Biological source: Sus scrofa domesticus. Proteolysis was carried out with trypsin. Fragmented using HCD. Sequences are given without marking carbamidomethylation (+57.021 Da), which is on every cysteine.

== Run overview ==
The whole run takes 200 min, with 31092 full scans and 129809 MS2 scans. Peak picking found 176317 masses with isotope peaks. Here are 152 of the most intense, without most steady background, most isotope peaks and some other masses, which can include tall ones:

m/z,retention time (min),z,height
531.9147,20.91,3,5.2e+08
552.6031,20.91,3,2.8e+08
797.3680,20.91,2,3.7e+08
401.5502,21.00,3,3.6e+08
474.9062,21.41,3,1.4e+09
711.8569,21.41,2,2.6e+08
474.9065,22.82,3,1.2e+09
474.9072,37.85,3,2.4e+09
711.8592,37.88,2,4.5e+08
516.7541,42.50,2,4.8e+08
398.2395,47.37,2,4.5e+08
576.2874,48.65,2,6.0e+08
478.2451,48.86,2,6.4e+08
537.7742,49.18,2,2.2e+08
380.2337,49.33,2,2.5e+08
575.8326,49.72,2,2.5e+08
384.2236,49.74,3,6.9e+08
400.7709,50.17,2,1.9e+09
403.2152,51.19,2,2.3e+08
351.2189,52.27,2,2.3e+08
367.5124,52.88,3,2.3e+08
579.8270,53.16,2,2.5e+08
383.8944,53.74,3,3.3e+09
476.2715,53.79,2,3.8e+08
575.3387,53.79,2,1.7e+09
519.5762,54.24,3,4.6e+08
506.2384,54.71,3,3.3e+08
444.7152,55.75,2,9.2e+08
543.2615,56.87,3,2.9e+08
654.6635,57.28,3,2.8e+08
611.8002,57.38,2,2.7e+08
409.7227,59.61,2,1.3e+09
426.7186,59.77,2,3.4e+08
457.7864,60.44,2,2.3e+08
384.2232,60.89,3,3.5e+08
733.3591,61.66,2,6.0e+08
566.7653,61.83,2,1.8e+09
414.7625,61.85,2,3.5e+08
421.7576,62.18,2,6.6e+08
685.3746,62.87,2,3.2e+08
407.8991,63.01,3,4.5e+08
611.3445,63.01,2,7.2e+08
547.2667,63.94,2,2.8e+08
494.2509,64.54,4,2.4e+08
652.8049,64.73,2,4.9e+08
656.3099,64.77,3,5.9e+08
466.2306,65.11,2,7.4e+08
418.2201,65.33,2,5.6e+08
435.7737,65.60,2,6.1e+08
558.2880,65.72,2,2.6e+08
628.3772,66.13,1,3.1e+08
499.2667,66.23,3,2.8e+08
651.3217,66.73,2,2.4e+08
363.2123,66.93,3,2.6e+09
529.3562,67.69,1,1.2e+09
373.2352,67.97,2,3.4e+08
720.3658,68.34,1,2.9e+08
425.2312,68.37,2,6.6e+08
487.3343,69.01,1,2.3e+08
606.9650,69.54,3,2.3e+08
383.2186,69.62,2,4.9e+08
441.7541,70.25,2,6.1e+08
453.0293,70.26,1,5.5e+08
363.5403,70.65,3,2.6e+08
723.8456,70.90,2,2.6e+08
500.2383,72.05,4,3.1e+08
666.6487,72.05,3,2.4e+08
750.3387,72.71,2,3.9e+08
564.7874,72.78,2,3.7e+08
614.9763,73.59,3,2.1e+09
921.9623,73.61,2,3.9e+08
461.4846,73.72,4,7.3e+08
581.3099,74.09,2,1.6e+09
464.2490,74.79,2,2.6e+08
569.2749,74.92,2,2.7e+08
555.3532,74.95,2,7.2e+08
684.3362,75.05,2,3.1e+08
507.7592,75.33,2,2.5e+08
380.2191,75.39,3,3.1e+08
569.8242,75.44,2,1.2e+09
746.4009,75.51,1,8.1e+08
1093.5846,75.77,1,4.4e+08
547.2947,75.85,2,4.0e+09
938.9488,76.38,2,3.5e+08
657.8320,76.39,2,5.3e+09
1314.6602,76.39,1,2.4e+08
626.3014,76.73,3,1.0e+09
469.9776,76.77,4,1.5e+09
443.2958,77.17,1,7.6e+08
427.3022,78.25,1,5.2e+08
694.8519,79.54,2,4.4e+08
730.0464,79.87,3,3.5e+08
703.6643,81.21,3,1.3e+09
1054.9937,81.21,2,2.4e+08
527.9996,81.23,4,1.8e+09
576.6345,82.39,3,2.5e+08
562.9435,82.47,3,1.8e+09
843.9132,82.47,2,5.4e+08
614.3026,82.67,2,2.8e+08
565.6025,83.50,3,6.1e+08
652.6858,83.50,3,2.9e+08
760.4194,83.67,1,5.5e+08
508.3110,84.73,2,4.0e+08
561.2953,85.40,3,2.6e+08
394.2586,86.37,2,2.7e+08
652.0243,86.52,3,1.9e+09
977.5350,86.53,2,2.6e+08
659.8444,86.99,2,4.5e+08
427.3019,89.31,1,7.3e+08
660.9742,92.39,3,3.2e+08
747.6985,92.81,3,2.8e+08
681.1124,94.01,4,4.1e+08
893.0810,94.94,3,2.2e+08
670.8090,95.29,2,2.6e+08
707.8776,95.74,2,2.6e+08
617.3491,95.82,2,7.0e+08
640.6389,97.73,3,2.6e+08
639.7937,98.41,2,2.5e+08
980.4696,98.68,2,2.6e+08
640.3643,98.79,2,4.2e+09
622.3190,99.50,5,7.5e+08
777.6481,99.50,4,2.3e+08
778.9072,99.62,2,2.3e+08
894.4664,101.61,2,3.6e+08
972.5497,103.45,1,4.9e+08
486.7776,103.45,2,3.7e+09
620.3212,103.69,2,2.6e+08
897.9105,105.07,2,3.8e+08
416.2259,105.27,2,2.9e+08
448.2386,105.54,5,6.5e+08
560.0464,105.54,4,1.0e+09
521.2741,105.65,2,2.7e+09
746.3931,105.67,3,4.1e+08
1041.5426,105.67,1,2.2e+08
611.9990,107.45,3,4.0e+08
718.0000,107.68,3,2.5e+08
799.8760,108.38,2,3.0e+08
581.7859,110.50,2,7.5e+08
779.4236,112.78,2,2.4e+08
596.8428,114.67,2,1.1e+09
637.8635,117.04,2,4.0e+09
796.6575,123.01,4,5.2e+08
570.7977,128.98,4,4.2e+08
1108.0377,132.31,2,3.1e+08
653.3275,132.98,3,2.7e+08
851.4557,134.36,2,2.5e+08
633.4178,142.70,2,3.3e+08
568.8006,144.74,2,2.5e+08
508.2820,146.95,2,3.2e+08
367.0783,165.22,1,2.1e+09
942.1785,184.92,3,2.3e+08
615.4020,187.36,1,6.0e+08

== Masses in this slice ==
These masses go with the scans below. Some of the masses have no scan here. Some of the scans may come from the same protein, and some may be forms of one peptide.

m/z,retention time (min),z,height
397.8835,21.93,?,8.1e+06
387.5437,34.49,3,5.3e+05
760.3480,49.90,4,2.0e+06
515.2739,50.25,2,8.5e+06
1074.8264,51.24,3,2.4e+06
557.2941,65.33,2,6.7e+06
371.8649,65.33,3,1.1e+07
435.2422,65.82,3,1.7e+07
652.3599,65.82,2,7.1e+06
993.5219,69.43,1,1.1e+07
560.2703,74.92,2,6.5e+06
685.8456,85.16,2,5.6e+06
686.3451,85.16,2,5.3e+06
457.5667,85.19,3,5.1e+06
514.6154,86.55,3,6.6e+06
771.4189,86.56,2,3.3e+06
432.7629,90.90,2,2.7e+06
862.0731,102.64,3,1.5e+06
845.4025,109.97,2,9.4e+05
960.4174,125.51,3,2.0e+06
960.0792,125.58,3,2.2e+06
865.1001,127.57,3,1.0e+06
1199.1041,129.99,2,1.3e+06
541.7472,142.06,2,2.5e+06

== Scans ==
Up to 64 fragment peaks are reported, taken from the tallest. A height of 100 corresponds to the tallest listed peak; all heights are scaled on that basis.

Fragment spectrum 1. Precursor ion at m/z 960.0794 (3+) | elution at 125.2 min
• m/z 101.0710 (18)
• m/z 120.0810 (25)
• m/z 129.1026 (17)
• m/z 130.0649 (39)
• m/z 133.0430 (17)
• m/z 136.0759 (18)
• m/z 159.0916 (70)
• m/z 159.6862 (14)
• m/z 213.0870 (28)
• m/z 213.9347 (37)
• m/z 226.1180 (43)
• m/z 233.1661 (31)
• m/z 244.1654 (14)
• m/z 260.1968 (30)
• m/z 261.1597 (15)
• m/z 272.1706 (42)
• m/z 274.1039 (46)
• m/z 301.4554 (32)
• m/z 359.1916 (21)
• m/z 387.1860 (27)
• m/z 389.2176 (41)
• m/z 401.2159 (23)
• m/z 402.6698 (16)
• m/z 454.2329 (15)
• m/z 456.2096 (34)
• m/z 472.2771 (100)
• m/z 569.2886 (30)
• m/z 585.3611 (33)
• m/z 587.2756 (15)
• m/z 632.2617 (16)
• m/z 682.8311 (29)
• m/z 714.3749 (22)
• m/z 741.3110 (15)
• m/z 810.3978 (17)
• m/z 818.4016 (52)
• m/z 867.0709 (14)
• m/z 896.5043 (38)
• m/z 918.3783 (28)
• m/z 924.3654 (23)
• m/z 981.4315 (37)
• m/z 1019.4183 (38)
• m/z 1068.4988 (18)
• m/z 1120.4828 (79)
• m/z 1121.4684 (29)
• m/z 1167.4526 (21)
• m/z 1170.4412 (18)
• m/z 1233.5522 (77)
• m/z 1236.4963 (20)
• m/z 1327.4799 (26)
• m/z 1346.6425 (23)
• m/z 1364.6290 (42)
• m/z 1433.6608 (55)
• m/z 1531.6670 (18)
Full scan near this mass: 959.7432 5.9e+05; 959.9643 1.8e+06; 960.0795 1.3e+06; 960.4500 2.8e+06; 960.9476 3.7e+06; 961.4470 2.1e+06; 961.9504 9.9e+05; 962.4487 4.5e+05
Rank 1: TRDGSDYEGWCWPGAASYPDFTNPK picked at isotope +1 90%
Source protein: Neutral alpha-glucosidase AB (GANAB, P79403)
Annotation: {"159.09": "immonium W", "818.40": "y7", "226.12": "internal PGA", "1364.63": "y13", "682.83": "y13^2", "1327.48": "b11", "120.08": "immonium F", "924.37": "b8", "1346.64": "y13-H2O", "1167.45": "b10", "1068.50": "y9", "136.08": "immonium Y", "129.10": "y1-H2O", "133.04": "immonium C(cam)", "632.26": "b6", "244.17": "y2"}

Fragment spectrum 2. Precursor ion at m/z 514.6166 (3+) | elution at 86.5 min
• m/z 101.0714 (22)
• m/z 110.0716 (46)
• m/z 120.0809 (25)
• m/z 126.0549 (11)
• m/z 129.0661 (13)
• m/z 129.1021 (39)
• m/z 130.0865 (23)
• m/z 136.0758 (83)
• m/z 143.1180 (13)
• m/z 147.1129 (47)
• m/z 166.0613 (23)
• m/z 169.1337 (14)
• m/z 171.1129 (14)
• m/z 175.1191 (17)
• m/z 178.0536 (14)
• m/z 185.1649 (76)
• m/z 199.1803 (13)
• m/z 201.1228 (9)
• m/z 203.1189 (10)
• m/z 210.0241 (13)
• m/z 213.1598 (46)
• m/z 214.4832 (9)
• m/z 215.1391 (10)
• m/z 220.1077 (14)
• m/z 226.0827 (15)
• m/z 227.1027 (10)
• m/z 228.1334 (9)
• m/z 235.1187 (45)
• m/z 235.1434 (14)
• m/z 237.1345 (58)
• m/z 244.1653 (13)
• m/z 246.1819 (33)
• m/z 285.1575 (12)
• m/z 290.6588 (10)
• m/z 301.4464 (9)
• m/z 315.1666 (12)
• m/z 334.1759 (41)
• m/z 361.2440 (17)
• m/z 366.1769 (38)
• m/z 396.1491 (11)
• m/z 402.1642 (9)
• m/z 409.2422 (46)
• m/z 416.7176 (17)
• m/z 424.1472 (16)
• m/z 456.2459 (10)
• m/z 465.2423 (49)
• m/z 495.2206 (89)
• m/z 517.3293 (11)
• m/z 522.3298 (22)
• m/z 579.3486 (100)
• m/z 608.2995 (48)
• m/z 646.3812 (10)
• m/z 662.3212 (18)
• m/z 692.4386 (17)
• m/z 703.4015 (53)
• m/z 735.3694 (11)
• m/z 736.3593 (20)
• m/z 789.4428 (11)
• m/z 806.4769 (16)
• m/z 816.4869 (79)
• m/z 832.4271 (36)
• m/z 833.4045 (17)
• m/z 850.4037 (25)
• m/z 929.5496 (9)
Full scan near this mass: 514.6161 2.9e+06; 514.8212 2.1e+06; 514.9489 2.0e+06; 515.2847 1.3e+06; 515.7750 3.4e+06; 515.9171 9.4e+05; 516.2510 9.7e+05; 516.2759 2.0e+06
Rank 1: VHEELQNLGLYVK 99%
Source protein: Neutral alpha-glucosidase AB (GANAB, P79403)
Annotation: {"579.35": "y5", "495.22": "b4", "136.08": "immonium Y", "237.13": "b2", "608.30": "b5", "147.11": "y1", "110.07": "immonium H", "409.24": "y3", "334.18": "internal GLY", "129.10": "y1-H2O", "366.18": "b3", "246.18": "y2", "850.40": "b7", "130.09": "y1-NH3", "522.33": "y4", "101.07": "immonium Q", "736.36": "b6", "692.44": "y6", "806.48": "y7", "171.11": "internal LG", "143.12": "internal LG-CO", "285.16": "internal NLG", "789.44": "y7-NH3", "396.15": "internal HEE", "228.13": "internal NL"}

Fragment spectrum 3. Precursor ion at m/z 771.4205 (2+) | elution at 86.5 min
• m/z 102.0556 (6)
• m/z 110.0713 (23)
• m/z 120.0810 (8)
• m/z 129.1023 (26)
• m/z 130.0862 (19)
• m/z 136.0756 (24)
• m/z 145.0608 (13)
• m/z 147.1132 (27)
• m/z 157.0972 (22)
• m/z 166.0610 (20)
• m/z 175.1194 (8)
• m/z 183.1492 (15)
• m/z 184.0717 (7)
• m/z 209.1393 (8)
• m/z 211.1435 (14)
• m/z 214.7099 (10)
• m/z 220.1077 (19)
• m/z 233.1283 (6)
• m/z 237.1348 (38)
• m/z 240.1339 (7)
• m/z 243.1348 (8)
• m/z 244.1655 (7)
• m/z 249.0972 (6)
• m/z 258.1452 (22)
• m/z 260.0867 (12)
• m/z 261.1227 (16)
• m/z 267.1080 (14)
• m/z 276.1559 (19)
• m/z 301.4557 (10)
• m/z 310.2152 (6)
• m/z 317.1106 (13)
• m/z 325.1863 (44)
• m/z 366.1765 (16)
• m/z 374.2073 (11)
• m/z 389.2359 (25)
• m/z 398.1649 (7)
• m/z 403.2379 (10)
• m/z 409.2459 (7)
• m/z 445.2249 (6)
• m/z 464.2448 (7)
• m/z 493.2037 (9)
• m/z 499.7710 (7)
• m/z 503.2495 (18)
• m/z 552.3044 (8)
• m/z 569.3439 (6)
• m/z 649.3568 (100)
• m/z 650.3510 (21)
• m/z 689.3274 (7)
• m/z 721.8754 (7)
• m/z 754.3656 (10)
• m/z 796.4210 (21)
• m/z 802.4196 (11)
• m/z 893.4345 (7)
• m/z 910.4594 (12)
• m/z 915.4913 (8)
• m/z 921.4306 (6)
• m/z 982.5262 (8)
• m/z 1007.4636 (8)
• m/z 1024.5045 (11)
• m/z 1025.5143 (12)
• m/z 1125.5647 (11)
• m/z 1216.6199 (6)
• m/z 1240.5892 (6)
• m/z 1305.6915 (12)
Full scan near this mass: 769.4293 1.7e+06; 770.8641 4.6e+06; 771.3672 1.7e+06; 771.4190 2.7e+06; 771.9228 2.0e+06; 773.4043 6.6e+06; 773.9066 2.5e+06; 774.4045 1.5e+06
Same neutral mass as scan 2, at another charge and at about the same time. Recurring here: that scan's b2, b3, y1 and y3.
Rank 1: VHEELQNLGLYVK 90%
Source protein: Neutral alpha-glucosidase AB (GANAB, P79403)
Annotation: {"237.13": "b2", "147.11": "y1", "129.10": "y1-H2O", "136.08": "immonium Y", "110.07": "immonium H", "130.09": "y1-NH3", "366.18": "b3", "1305.69": "y11", "209.14": "a2", "721.88": "y12^2", "409.25": "y3", "102.06": "immonium E"}
Probably mixed in: VGSGDTNNFPYLEK, charge 2, m/z 770.87; its peaks: b2 157.10, y2 276.16, y3 389.24, y4 552.30, y5 649.36, y6 796.42, y8 1024.50, y10 1240.59

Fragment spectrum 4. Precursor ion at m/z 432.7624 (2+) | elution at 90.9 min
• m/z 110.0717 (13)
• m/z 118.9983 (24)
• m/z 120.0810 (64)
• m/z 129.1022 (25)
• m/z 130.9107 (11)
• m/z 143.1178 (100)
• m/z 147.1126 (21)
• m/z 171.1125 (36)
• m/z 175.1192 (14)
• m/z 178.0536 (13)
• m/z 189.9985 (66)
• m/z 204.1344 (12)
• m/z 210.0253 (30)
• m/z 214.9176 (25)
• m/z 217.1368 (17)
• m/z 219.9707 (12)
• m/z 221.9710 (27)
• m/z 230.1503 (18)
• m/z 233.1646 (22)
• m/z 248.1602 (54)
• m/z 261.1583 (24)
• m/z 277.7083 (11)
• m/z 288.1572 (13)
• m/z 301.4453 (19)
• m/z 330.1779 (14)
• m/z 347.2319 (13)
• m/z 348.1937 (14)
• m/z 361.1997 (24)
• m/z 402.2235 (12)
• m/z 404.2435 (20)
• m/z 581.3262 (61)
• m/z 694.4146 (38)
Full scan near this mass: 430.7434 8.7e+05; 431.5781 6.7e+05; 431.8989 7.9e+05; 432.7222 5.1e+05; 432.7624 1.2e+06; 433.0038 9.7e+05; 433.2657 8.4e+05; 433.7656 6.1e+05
Rank 1: GLLFSVTK 98%
Source protein: SEC14 like lipid binding 3 (SEC14L3, A0A286ZQ63)
Annotation: {"143.12": "a2", "120.08": "immonium F", "581.33": "y5", "248.16": "y2", "694.41": "y6", "171.11": "b2", "129.10": "y1-H2O", "261.16": "internal LF", "233.16": "internal LF-CO", "147.11": "y1", "230.15": "y2-H2O", "330.18": "internal LFS-H2O", "348.19": "internal LFS", "347.23": "y3", "288.16": "internal SVT"}

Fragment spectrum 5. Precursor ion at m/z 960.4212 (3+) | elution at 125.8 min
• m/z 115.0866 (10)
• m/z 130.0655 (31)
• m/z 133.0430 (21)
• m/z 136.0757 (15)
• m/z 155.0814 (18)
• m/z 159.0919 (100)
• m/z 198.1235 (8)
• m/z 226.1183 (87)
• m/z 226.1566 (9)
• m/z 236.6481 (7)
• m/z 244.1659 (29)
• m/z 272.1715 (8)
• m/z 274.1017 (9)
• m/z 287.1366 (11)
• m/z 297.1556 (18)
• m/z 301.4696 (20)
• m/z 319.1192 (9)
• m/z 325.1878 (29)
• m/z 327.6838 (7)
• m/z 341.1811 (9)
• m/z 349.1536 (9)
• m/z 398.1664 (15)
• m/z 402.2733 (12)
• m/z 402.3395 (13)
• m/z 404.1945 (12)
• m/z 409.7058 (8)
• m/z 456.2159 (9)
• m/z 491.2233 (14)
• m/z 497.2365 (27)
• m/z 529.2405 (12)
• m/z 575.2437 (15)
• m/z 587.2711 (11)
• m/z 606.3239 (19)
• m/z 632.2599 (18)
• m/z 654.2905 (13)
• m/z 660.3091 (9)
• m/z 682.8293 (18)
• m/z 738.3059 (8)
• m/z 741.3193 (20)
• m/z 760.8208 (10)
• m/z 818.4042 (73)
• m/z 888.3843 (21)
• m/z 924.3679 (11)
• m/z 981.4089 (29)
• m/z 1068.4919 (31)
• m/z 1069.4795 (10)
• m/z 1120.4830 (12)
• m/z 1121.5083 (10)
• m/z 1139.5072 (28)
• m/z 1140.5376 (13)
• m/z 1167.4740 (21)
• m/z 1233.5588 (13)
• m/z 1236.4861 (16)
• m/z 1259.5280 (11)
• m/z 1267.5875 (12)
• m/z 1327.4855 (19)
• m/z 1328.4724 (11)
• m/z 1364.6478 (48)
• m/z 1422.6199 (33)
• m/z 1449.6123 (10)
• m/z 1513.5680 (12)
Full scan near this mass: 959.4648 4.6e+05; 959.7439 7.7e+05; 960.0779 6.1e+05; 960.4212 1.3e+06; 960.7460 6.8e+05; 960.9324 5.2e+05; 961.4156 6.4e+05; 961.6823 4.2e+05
Rank 1: TRDGSDYEGWCWPGAASYPDFTNPK picked at isotope +2 90%
Source protein: Neutral alpha-glucosidase AB (GANAB, P79403)
Annotation: {"159.09": "immonium W", "226.12": "internal PGA", "818.40": "y7", "1364.65": "y13", "1068.49": "y9", "244.17": "y2", "981.41": "b9", "133.04": "immonium C(cam)", "1167.47": "b10", "1327.49": "b11", "606.32": "y5", "297.16": "internal PGAA", "155.08": "internal PG", "682.83": "y13^2", "632.26": "b6", "398.17": "b7^2", "575.24": "b10-H2O^2", "136.08": "immonium Y", "1513.57": "b12", "1267.59": "y12", "287.14": "internal GAAS", "924.37": "b8", "1121.51": "y10-H2O", "226.16": "y2-H2O", "341.18": "y3-NH3", "409.71": "y7^2"}

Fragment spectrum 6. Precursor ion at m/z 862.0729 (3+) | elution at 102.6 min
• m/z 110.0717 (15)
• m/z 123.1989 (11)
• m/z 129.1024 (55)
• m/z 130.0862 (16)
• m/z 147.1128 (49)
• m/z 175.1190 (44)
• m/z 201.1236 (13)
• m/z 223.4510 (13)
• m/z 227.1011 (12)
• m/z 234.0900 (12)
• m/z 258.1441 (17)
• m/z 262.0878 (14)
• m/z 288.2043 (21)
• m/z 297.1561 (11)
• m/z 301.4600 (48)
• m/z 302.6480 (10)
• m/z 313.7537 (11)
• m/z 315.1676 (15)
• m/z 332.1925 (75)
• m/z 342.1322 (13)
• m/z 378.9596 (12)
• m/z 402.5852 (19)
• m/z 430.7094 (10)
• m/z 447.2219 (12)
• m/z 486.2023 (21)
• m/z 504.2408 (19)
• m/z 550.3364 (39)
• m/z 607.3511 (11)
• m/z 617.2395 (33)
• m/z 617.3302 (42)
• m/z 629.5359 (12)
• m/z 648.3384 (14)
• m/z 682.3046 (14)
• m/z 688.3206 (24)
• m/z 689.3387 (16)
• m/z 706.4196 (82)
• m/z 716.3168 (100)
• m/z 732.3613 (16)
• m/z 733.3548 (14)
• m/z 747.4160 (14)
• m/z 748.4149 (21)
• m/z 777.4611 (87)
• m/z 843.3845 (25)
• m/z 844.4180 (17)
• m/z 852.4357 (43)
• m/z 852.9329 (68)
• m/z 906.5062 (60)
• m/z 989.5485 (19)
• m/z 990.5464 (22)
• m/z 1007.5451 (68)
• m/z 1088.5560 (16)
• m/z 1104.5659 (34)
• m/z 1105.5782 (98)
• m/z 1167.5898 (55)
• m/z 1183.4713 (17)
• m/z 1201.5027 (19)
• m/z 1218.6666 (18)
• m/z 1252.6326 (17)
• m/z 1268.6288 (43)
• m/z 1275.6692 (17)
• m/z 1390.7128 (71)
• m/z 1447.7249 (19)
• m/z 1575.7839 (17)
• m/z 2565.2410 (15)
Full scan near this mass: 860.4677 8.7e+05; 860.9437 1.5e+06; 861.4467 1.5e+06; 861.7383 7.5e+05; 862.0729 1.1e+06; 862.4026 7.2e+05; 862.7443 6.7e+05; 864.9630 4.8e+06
Rank 1: YNAHMVPEDGSLTCTEAGVYVLR picked at isotope +2 99%
Source protein: SEC14 like lipid binding 3 (SEC14L3, A0A286ZQ63)
Annotation: {"716.32": "b6", "777.46": "y7", "706.42": "y6", "1007.55": "y9", "906.51": "y8", "1167.59": "y10", "175.12": "y1", "1268.63": "y11", "550.34": "y4", "617.24": "b5", "688.32": "a6", "990.55": "y9-H2O 13C", "288.20": "y2", "486.20": "b4", "1201.50": "b11", "989.55": "y9-H2O", "258.14": "internal GSL", "1183.47": "b11-H2O", "110.07": "immonium H", "342.13": "internal PED"}

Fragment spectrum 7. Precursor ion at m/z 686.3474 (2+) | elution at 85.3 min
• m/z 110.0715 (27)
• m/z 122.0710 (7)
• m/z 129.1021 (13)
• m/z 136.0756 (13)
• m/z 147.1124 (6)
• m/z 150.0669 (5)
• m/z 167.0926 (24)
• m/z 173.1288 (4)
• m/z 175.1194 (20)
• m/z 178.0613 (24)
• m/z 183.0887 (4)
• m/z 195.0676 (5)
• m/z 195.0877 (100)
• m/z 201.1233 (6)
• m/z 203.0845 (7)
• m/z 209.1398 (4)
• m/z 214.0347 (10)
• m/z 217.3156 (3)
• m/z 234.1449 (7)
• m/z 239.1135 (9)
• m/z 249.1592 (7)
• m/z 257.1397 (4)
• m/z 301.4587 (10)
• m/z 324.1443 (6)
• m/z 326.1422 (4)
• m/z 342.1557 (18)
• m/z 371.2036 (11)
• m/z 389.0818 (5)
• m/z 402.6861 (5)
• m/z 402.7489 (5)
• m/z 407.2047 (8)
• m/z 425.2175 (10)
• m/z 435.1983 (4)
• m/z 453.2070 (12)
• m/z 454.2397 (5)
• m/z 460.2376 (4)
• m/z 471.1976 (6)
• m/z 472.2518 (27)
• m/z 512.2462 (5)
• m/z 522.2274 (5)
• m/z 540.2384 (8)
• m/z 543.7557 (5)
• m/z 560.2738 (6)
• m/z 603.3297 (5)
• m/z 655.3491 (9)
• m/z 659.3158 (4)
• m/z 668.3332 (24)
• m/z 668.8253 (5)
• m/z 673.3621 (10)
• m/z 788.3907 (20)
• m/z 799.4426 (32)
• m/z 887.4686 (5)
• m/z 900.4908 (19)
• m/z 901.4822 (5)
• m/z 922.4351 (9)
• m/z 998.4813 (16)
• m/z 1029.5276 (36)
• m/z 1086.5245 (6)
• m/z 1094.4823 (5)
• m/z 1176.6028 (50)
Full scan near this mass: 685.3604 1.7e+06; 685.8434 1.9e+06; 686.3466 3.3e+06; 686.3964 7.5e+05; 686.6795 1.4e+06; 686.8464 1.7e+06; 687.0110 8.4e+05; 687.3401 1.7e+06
Rank 1: GHFETPVWIER picked at isotope +1 99%
Source protein: Neutral alpha-glucosidase AB (GANAB, P79403)
Annotation: {"195.09": "b2", "1176.60": "y9", "1029.53": "y8", "799.44": "y6", "110.07": "immonium H", "167.09": "a2", "175.12": "y1", "900.49": "y7", "342.16": "b3", "471.20": "b4", "324.14": "b3-H2O", "603.33": "y4", "326.14": "b6-H2O^2"}

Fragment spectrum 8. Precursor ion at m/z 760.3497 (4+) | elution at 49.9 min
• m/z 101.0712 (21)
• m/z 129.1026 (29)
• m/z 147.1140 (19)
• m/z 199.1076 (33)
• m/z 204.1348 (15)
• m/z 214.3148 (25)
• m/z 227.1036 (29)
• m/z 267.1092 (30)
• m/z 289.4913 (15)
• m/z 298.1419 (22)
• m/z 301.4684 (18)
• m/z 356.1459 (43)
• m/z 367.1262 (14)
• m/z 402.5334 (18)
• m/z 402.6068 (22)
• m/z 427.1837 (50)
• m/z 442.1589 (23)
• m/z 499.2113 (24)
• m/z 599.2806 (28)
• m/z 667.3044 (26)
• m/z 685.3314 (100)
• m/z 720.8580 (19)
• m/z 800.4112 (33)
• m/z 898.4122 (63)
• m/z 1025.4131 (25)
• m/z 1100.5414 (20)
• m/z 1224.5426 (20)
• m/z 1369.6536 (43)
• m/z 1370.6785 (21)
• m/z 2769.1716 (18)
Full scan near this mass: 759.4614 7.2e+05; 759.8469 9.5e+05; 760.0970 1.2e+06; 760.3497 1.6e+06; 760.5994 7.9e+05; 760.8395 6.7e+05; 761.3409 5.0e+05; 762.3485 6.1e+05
Rank 1: QGSKDPAEGDGAQPEEAPGDGDKPEEIQGK picked at isotope +2 60%; anything else 40%
Source protein: Neutral alpha-glucosidase AB (GANAB, P79403), if the peptide is right
Annotation: {"685.33": "y13^2", "898.41": "y17^2", "427.18": "b9-NH3^2", "356.15": "internal PEE", "1369.65": "y13", "199.11": "internal PE-CO", "800.41": "y7", "227.10": "internal PE", "129.10": "y1-H2O", "599.28": "y17^3", "667.30": "b7-NH3", "1025.41": "b11-NH3", "499.21": "b5-NH3", "298.14": "b6-H2O^2", "101.07": "a1", "1100.54": "y10", "720.86": "y14^2", "147.11": "y1", "204.13": "y2"}

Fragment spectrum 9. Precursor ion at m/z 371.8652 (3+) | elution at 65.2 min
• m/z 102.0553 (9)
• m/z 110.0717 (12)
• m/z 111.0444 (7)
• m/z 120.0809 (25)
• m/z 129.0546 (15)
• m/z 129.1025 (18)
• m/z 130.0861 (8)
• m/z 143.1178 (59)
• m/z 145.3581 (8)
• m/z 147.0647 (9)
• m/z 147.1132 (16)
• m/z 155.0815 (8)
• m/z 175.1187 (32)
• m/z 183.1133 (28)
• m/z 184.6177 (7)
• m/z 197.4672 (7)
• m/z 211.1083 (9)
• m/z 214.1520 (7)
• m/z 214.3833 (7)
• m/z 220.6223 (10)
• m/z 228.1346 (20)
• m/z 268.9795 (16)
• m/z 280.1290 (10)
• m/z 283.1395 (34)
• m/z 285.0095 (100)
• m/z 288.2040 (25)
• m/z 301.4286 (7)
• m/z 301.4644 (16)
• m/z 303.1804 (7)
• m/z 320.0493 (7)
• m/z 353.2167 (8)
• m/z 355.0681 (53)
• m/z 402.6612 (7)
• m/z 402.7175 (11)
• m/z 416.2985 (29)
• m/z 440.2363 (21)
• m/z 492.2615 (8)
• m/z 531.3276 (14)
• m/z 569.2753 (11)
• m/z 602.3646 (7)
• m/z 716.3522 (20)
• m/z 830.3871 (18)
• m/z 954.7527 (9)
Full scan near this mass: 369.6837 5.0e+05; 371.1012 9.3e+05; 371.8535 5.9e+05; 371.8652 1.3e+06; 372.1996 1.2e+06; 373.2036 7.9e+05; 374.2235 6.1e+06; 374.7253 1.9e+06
Rank 1: GLLNFEHQR 99%
Source protein: Neutral alpha-glucosidase AB (GANAB, P79403)
Annotation: {"143.12": "a2", "175.12": "y1", "120.08": "immonium F", "440.24": "y3", "716.35": "y5", "830.39": "y6", "110.07": "immonium H", "569.28": "y4", "220.62": "y3^2", "102.06": "immonium E", "303.18": "y2"}

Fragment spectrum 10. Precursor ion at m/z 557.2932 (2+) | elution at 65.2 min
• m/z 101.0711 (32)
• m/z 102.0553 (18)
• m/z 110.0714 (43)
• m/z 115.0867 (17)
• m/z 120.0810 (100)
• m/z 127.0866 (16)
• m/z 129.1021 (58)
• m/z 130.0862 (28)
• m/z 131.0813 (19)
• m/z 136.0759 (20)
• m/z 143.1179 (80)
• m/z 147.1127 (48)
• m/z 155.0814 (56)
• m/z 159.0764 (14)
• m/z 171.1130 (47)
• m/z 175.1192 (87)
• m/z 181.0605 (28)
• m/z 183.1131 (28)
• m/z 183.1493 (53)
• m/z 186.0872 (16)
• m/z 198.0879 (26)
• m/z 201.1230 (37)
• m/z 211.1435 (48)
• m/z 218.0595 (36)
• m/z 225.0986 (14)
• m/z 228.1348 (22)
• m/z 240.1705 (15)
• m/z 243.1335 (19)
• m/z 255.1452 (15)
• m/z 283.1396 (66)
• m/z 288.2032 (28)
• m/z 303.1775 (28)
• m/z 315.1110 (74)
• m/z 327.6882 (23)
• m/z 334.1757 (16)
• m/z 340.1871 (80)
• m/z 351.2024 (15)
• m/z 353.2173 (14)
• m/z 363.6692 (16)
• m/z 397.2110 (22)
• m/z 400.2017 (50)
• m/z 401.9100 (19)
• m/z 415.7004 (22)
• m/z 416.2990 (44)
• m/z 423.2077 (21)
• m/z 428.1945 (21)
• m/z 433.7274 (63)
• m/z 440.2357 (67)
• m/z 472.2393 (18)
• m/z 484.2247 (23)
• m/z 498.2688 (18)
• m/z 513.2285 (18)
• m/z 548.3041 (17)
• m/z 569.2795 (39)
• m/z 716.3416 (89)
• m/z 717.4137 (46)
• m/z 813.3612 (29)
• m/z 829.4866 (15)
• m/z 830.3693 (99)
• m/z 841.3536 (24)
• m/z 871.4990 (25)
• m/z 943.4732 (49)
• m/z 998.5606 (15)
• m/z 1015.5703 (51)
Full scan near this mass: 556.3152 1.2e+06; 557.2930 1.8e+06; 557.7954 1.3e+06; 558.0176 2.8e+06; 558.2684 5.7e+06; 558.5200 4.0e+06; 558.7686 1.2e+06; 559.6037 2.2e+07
Same neutral mass as scan 9, at another charge and at about the same time. The peaks in common include that scan's y1, y2, y3, y4 and y5.
Rank 1: GLLNFEHQR 99%
Source protein: Neutral alpha-glucosidase AB (GANAB, P79403)
Annotation: {"120.08": "immonium F", "716.34": "y5", "175.12": "y1", "143.12": "a2", "440.24": "y3", "943.47": "y7", "171.11": "b2", "110.07": "immonium H", "569.28": "y4", "101.07": "immonium Q", "813.36": "y6-NH3", "303.18": "y2", "415.70": "y6^2", "423.21": "y3-NH3", "102.06": "immonium E", "472.24": "y7^2"}

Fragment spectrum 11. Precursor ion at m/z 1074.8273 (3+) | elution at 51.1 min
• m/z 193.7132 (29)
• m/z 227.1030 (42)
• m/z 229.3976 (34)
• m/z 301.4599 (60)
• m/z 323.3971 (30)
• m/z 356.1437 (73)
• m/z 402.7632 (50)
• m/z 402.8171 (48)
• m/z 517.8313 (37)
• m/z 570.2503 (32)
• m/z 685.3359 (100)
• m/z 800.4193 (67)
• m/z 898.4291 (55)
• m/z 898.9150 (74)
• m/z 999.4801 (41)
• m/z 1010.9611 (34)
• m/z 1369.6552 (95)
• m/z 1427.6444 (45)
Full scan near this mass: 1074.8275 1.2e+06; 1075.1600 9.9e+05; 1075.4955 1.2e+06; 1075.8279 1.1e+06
Rank 1: VSQGSKDPAEGDGAQPEEAPGDGDKPEEIQGK 60%; anything else 40%
Source protein: Neutral alpha-glucosidase AB (GANAB, P79403), if the peptide is right
Annotation: {"685.34": "y13^2", "1369.66": "y13", "800.42": "y7", "898.43": "y17^2", "1427.64": "b15", "227.10": "internal PE", "999.48": "b10", "570.25": "internal PGDGDK"}

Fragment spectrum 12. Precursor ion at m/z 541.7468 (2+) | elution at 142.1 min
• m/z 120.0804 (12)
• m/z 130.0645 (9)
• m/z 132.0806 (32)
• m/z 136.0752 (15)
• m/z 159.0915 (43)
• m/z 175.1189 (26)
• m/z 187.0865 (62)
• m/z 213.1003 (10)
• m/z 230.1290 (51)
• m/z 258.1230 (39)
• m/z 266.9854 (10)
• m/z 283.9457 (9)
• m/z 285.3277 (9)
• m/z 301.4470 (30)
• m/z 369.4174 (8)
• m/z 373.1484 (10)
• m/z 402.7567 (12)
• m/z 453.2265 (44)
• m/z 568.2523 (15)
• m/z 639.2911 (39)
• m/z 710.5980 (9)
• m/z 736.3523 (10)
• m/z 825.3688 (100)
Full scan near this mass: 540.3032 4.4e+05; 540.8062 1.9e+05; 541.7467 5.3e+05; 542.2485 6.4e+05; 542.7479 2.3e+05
Rank 1: AWWADMFR 99%
Source protein: Neutral alpha-glucosidase AB (GANAB, P79403)
Annotation: {"825.37": "y6", "230.13": "a2", "453.23": "y3", "159.09": "immonium W", "639.29": "y5", "258.12": "b2", "175.12": "y1", "568.25": "y4", "120.08": "immonium F", "373.15": "internal WAD"}

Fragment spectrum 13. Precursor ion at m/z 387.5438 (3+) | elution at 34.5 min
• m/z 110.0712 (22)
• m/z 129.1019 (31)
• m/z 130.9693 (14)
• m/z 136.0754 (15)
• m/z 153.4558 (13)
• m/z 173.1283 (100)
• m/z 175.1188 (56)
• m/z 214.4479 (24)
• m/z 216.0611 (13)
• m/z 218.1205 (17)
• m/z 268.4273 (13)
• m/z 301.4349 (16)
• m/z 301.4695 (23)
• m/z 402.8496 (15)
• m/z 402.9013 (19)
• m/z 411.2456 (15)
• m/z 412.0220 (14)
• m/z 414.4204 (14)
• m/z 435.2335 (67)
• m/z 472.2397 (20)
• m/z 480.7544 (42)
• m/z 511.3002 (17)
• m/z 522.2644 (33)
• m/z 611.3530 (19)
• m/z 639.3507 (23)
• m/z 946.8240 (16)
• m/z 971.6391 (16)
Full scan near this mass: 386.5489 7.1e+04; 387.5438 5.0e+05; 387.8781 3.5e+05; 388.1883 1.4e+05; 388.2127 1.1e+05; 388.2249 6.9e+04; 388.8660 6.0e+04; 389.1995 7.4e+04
Rank 1: SIRPGQSPYR 99%
Source protein: Neutral alpha-glucosidase AB (GANAB, P79403)
Annotation: {"173.13": "a2", "435.23": "y3", "175.12": "y1", "480.75": "y8^2", "522.26": "y4", "639.35": "b6", "472.24": "y8-NH3^2", "511.30": "b5", "218.12": "y3^2", "136.08": "immonium Y"}

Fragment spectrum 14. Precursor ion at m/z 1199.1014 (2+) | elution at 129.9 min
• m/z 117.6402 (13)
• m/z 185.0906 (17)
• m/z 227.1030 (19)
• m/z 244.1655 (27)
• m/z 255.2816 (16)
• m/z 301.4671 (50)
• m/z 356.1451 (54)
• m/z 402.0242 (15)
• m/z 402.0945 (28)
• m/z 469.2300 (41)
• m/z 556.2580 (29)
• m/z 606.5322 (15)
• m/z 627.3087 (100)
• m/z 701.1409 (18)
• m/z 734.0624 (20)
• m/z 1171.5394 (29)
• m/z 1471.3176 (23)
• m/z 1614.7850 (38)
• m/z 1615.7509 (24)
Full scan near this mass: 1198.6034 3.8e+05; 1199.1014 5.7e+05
Rank 1: LISPEELPAQFGGTLTDPDGNPK picked at isotope +1 60%; anything else 40%
Source protein: SEC14 like lipid binding 3 (SEC14L3, A0A286ZQ63), if the peptide is right
Annotation: {"627.31": "y6", "356.15": "internal PEE", "469.23": "internal PEEL", "1614.79": "y16", "1171.54": "y12", "244.17": "y2"}

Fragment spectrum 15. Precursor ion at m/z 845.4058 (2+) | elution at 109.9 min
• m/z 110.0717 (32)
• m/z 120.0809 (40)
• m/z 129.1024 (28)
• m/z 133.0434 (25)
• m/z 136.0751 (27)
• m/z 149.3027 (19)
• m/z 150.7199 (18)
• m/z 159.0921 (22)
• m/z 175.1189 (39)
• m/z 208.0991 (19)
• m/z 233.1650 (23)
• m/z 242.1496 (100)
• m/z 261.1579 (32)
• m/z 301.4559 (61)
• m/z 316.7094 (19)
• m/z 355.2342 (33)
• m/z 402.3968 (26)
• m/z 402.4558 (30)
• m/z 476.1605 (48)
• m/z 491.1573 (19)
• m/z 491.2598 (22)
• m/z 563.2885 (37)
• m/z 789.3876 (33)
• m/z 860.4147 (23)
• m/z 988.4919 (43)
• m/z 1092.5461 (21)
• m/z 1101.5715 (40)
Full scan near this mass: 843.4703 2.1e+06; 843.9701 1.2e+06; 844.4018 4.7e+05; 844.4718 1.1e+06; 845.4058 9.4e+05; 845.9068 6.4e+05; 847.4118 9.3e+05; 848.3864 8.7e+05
Rank 1: CEWLIQAPEPYQR 99%
Source protein: Neuropilin (NRP1, A0A8D1SBT0)
Annotation: {"476.16": "b3", "988.49": "y8", "1101.57": "y9", "175.12": "y1", "563.29": "y4", "355.23": "internal LIQ", "789.39": "y6", "136.08": "immonium Y", "133.04": "a1", "860.41": "y7", "159.09": "immonium W"}

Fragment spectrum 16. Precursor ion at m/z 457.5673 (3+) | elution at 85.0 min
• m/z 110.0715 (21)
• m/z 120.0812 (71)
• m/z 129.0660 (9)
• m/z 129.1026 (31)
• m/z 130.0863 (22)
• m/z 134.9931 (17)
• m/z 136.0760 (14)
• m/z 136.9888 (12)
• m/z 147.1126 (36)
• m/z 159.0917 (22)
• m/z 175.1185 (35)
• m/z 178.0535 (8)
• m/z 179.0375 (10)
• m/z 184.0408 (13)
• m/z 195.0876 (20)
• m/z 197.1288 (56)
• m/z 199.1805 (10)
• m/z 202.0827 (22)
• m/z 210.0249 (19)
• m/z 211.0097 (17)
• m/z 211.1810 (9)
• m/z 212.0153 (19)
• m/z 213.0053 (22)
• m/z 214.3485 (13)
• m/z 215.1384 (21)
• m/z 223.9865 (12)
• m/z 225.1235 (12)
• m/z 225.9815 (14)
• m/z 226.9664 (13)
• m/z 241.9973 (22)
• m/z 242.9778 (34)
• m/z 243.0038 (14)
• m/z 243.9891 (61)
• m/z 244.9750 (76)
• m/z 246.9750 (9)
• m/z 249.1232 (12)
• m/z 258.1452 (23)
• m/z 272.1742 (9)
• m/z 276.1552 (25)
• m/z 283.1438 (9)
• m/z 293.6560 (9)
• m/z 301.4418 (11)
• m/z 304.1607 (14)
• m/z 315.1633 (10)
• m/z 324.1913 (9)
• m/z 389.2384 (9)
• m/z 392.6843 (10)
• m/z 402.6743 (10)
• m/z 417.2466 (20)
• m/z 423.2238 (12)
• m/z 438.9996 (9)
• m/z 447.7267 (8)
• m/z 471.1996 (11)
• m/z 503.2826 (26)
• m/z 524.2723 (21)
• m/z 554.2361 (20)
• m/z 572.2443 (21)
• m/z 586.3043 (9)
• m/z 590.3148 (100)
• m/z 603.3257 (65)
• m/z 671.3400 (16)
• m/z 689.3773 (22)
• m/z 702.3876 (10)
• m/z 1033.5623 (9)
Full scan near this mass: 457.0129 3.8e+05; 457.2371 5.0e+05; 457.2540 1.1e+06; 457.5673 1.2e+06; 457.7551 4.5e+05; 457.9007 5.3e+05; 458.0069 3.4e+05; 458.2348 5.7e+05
Rank 1: GHFETPVWIER 99%
Source protein: Neutral alpha-glucosidase AB (GANAB, P79403)
Annotation: {"120.08": "immonium F", "603.33": "y4", "175.12": "y1", "159.09": "immonium W", "110.07": "immonium H", "572.24": "b5", "195.09": "b2", "554.24": "b5-H2O", "417.25": "y3", "304.16": "y2", "471.20": "b4", "702.39": "y5", "293.66": "y4-NH3^2", "586.30": "y4-NH3"}

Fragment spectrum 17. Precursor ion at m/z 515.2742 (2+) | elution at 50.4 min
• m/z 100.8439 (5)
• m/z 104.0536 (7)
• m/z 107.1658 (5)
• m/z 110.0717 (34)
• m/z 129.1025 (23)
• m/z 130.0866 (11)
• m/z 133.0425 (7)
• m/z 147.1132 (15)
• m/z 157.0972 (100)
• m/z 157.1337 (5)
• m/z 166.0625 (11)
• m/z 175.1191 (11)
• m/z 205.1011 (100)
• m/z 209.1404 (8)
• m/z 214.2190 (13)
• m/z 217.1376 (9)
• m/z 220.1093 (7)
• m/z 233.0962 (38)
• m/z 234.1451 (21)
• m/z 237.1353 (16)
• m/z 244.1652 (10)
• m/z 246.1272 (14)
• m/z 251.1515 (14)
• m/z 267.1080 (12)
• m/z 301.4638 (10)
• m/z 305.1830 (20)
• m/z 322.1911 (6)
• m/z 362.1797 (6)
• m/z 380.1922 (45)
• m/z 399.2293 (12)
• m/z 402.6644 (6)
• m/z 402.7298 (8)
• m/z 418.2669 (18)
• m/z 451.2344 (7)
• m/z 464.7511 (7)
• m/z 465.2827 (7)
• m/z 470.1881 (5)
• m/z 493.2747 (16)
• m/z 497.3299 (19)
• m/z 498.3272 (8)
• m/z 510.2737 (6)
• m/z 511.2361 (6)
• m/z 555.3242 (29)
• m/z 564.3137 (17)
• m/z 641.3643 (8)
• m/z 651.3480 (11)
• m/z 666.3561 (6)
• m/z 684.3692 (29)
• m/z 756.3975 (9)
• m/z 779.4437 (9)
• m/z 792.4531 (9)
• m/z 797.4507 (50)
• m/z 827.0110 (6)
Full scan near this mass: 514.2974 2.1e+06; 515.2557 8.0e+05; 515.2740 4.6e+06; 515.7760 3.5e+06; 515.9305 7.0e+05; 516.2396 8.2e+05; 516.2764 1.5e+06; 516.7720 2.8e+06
Rank 1: TMLEHLASK 99%
Source protein: Neutral alpha-glucosidase AB (GANAB, P79403)
Annotation: {"205.10": "a2", "797.45": "y7", "380.19": "internal LEH", "233.10": "b2", "110.07": "immonium H", "555.32": "y5", "684.37": "y6", "129.10": "y1-H2O", "234.15": "y2", "305.18": "y3", "418.27": "y4", "493.27": "internal LEHL", "147.11": "y1", "251.15": "internal HL", "267.11": "internal EH", "399.23": "y7^2", "130.09": "y1-NH3", "779.44": "y7-H2O", "104.05": "immonium M", "464.75": "y8^2", "451.23": "internal EHLA", "666.36": "y6-H2O", "511.24": "internal MLEH"}

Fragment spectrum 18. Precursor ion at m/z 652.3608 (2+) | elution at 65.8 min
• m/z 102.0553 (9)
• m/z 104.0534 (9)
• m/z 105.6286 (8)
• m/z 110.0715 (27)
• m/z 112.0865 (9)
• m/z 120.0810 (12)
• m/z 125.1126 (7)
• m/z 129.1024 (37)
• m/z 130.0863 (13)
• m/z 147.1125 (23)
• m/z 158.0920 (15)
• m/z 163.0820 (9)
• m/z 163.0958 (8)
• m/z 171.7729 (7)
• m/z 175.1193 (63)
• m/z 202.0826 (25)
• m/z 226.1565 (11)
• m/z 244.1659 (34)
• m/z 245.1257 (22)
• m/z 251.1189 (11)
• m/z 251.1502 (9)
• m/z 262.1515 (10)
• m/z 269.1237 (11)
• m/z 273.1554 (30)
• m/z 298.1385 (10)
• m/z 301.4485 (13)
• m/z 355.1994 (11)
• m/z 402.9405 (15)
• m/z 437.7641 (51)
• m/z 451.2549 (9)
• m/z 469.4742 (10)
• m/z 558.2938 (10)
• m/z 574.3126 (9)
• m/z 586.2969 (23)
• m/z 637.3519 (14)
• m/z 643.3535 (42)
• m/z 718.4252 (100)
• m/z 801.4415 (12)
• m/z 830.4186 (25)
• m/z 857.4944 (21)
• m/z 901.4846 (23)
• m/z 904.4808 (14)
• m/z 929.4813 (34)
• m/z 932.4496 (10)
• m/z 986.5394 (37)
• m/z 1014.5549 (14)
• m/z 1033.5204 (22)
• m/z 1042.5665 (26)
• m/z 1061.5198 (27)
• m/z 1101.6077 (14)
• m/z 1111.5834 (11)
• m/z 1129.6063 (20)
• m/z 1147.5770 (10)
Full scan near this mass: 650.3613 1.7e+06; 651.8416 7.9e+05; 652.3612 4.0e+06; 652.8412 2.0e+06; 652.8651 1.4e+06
Rank 1: SGGVERPFVLSR 99%
Source protein: Neutral alpha-glucosidase AB (GANAB, P79403)
Annotation: {"718.43": "y6", "175.12": "y1", "437.76": "y7^2", "643.35": "parent-H2O^2", "986.54": "y8-NH3", "929.48": "b9", "1042.57": "b10", "202.08": "b3", "830.42": "b8", "901.48": "a9", "586.30": "b6", "245.13": "y2-NH3", "857.49": "y7-NH3", "1129.61": "b11", "158.09": "y1-NH3", "1101.61": "a11", "120.08": "immonium F", "1111.58": "b11-H2O", "262.15": "y2", "112.09": "immonium R-NH3", "102.06": "immonium E"}

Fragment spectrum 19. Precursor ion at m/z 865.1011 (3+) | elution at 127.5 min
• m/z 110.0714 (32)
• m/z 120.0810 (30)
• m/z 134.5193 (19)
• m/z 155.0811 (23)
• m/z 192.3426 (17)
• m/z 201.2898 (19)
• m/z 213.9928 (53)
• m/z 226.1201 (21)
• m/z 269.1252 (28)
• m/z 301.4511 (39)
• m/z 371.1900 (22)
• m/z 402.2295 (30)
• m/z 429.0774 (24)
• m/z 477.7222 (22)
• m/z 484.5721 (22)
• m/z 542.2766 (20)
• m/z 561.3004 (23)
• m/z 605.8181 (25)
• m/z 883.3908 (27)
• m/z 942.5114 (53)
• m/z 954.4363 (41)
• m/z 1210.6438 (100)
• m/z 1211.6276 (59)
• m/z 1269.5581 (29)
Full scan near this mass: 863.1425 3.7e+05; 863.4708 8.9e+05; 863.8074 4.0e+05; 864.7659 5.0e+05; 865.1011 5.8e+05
Rank 1: HGLEVSEMAVSELPGNPNAVWTVR picked at isotope +1 30%; GWEREQPAASTVAASLFECSRIK 15%; anything else 55%
The fragments do not clearly separate these candidates.
Annotation (best match): {"1210.64": "y11", "942.51": "y8", "954.44": "b9", "110.07": "immonium H", "1269.56": "b12", "269.13": "internal PGN", "883.39": "b8", "605.82": "y11^2", "155.08": "internal PG", "477.72": "b9^2"}

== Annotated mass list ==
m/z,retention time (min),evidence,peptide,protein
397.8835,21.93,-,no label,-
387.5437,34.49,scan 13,SIRPGQSPYR,GANAB
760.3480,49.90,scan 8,QGSKDPAEGDGAQPEEAPGDGDKPEEIQGK picked at isotope +2 (uncertain),"GANAB, if the peptide is right"
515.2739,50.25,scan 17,TMLEHLASK,GANAB
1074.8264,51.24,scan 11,VSQGSKDPAEGDGAQPEEAPGDGDKPEEIQGK (uncertain),"GANAB, if the peptide is right"
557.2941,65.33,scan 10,GLLNFEHQR,GANAB
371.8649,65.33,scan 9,GLLNFEHQR,GANAB
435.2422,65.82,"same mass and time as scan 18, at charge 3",SGGVERPFVLSR,GANAB
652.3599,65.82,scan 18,SGGVERPFVLSR,GANAB
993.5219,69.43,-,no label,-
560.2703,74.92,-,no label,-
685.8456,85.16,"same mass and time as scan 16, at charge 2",GHFETPVWIER,GANAB
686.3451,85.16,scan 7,GHFETPVWIER picked at isotope +1,GANAB
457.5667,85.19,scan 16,GHFETPVWIER,GANAB
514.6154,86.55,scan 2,VHEELQNLGLYVK,GANAB
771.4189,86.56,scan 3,VHEELQNLGLYVK,GANAB
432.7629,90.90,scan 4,GLLFSVTK,SEC14L3
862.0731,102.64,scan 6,YNAHMVPEDGSLTCTEAGVYVLR picked at isotope +2,SEC14L3
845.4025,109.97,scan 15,CEWLIQAPEPYQR,NRP1
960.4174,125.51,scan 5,TRDGSDYEGWCWPGAASYPDFTNPK picked at isotope +2,GANAB
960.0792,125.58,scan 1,TRDGSDYEGWCWPGAASYPDFTNPK picked at isotope +1,GANAB
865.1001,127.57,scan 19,HGLEVSEMAVSELPGNPNAVWTVR picked at isotope +1 (only a guess),-
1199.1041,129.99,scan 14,LISPEELPAQFGGTLTDPDGNPK picked at isotope +1 (uncertain),"SEC14L3, if the peptide is right"
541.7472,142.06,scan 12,AWWADMFR,GANAB

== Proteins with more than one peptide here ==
- Scans 1, 2, 3, 5, 7, 9, 10, 12, 13, 16, 17 and 18: 8 peptides of Neutral alpha-glucosidase AB (GANAB, P79403). These scans cover residues 52-61, 174-182, 451-459, 479-516, 519-526, 591-602 and 881-891 of its 944 residues. Scans 8 and 11 may belong here too.
- Scans 4 and 6: 2 peptides of SEC14 like lipid binding 3 (SEC14L3, A0A286ZQ63). These scans cover residues 110-117 and 342-364 of its 400 residues. Scan 14 may belong here too.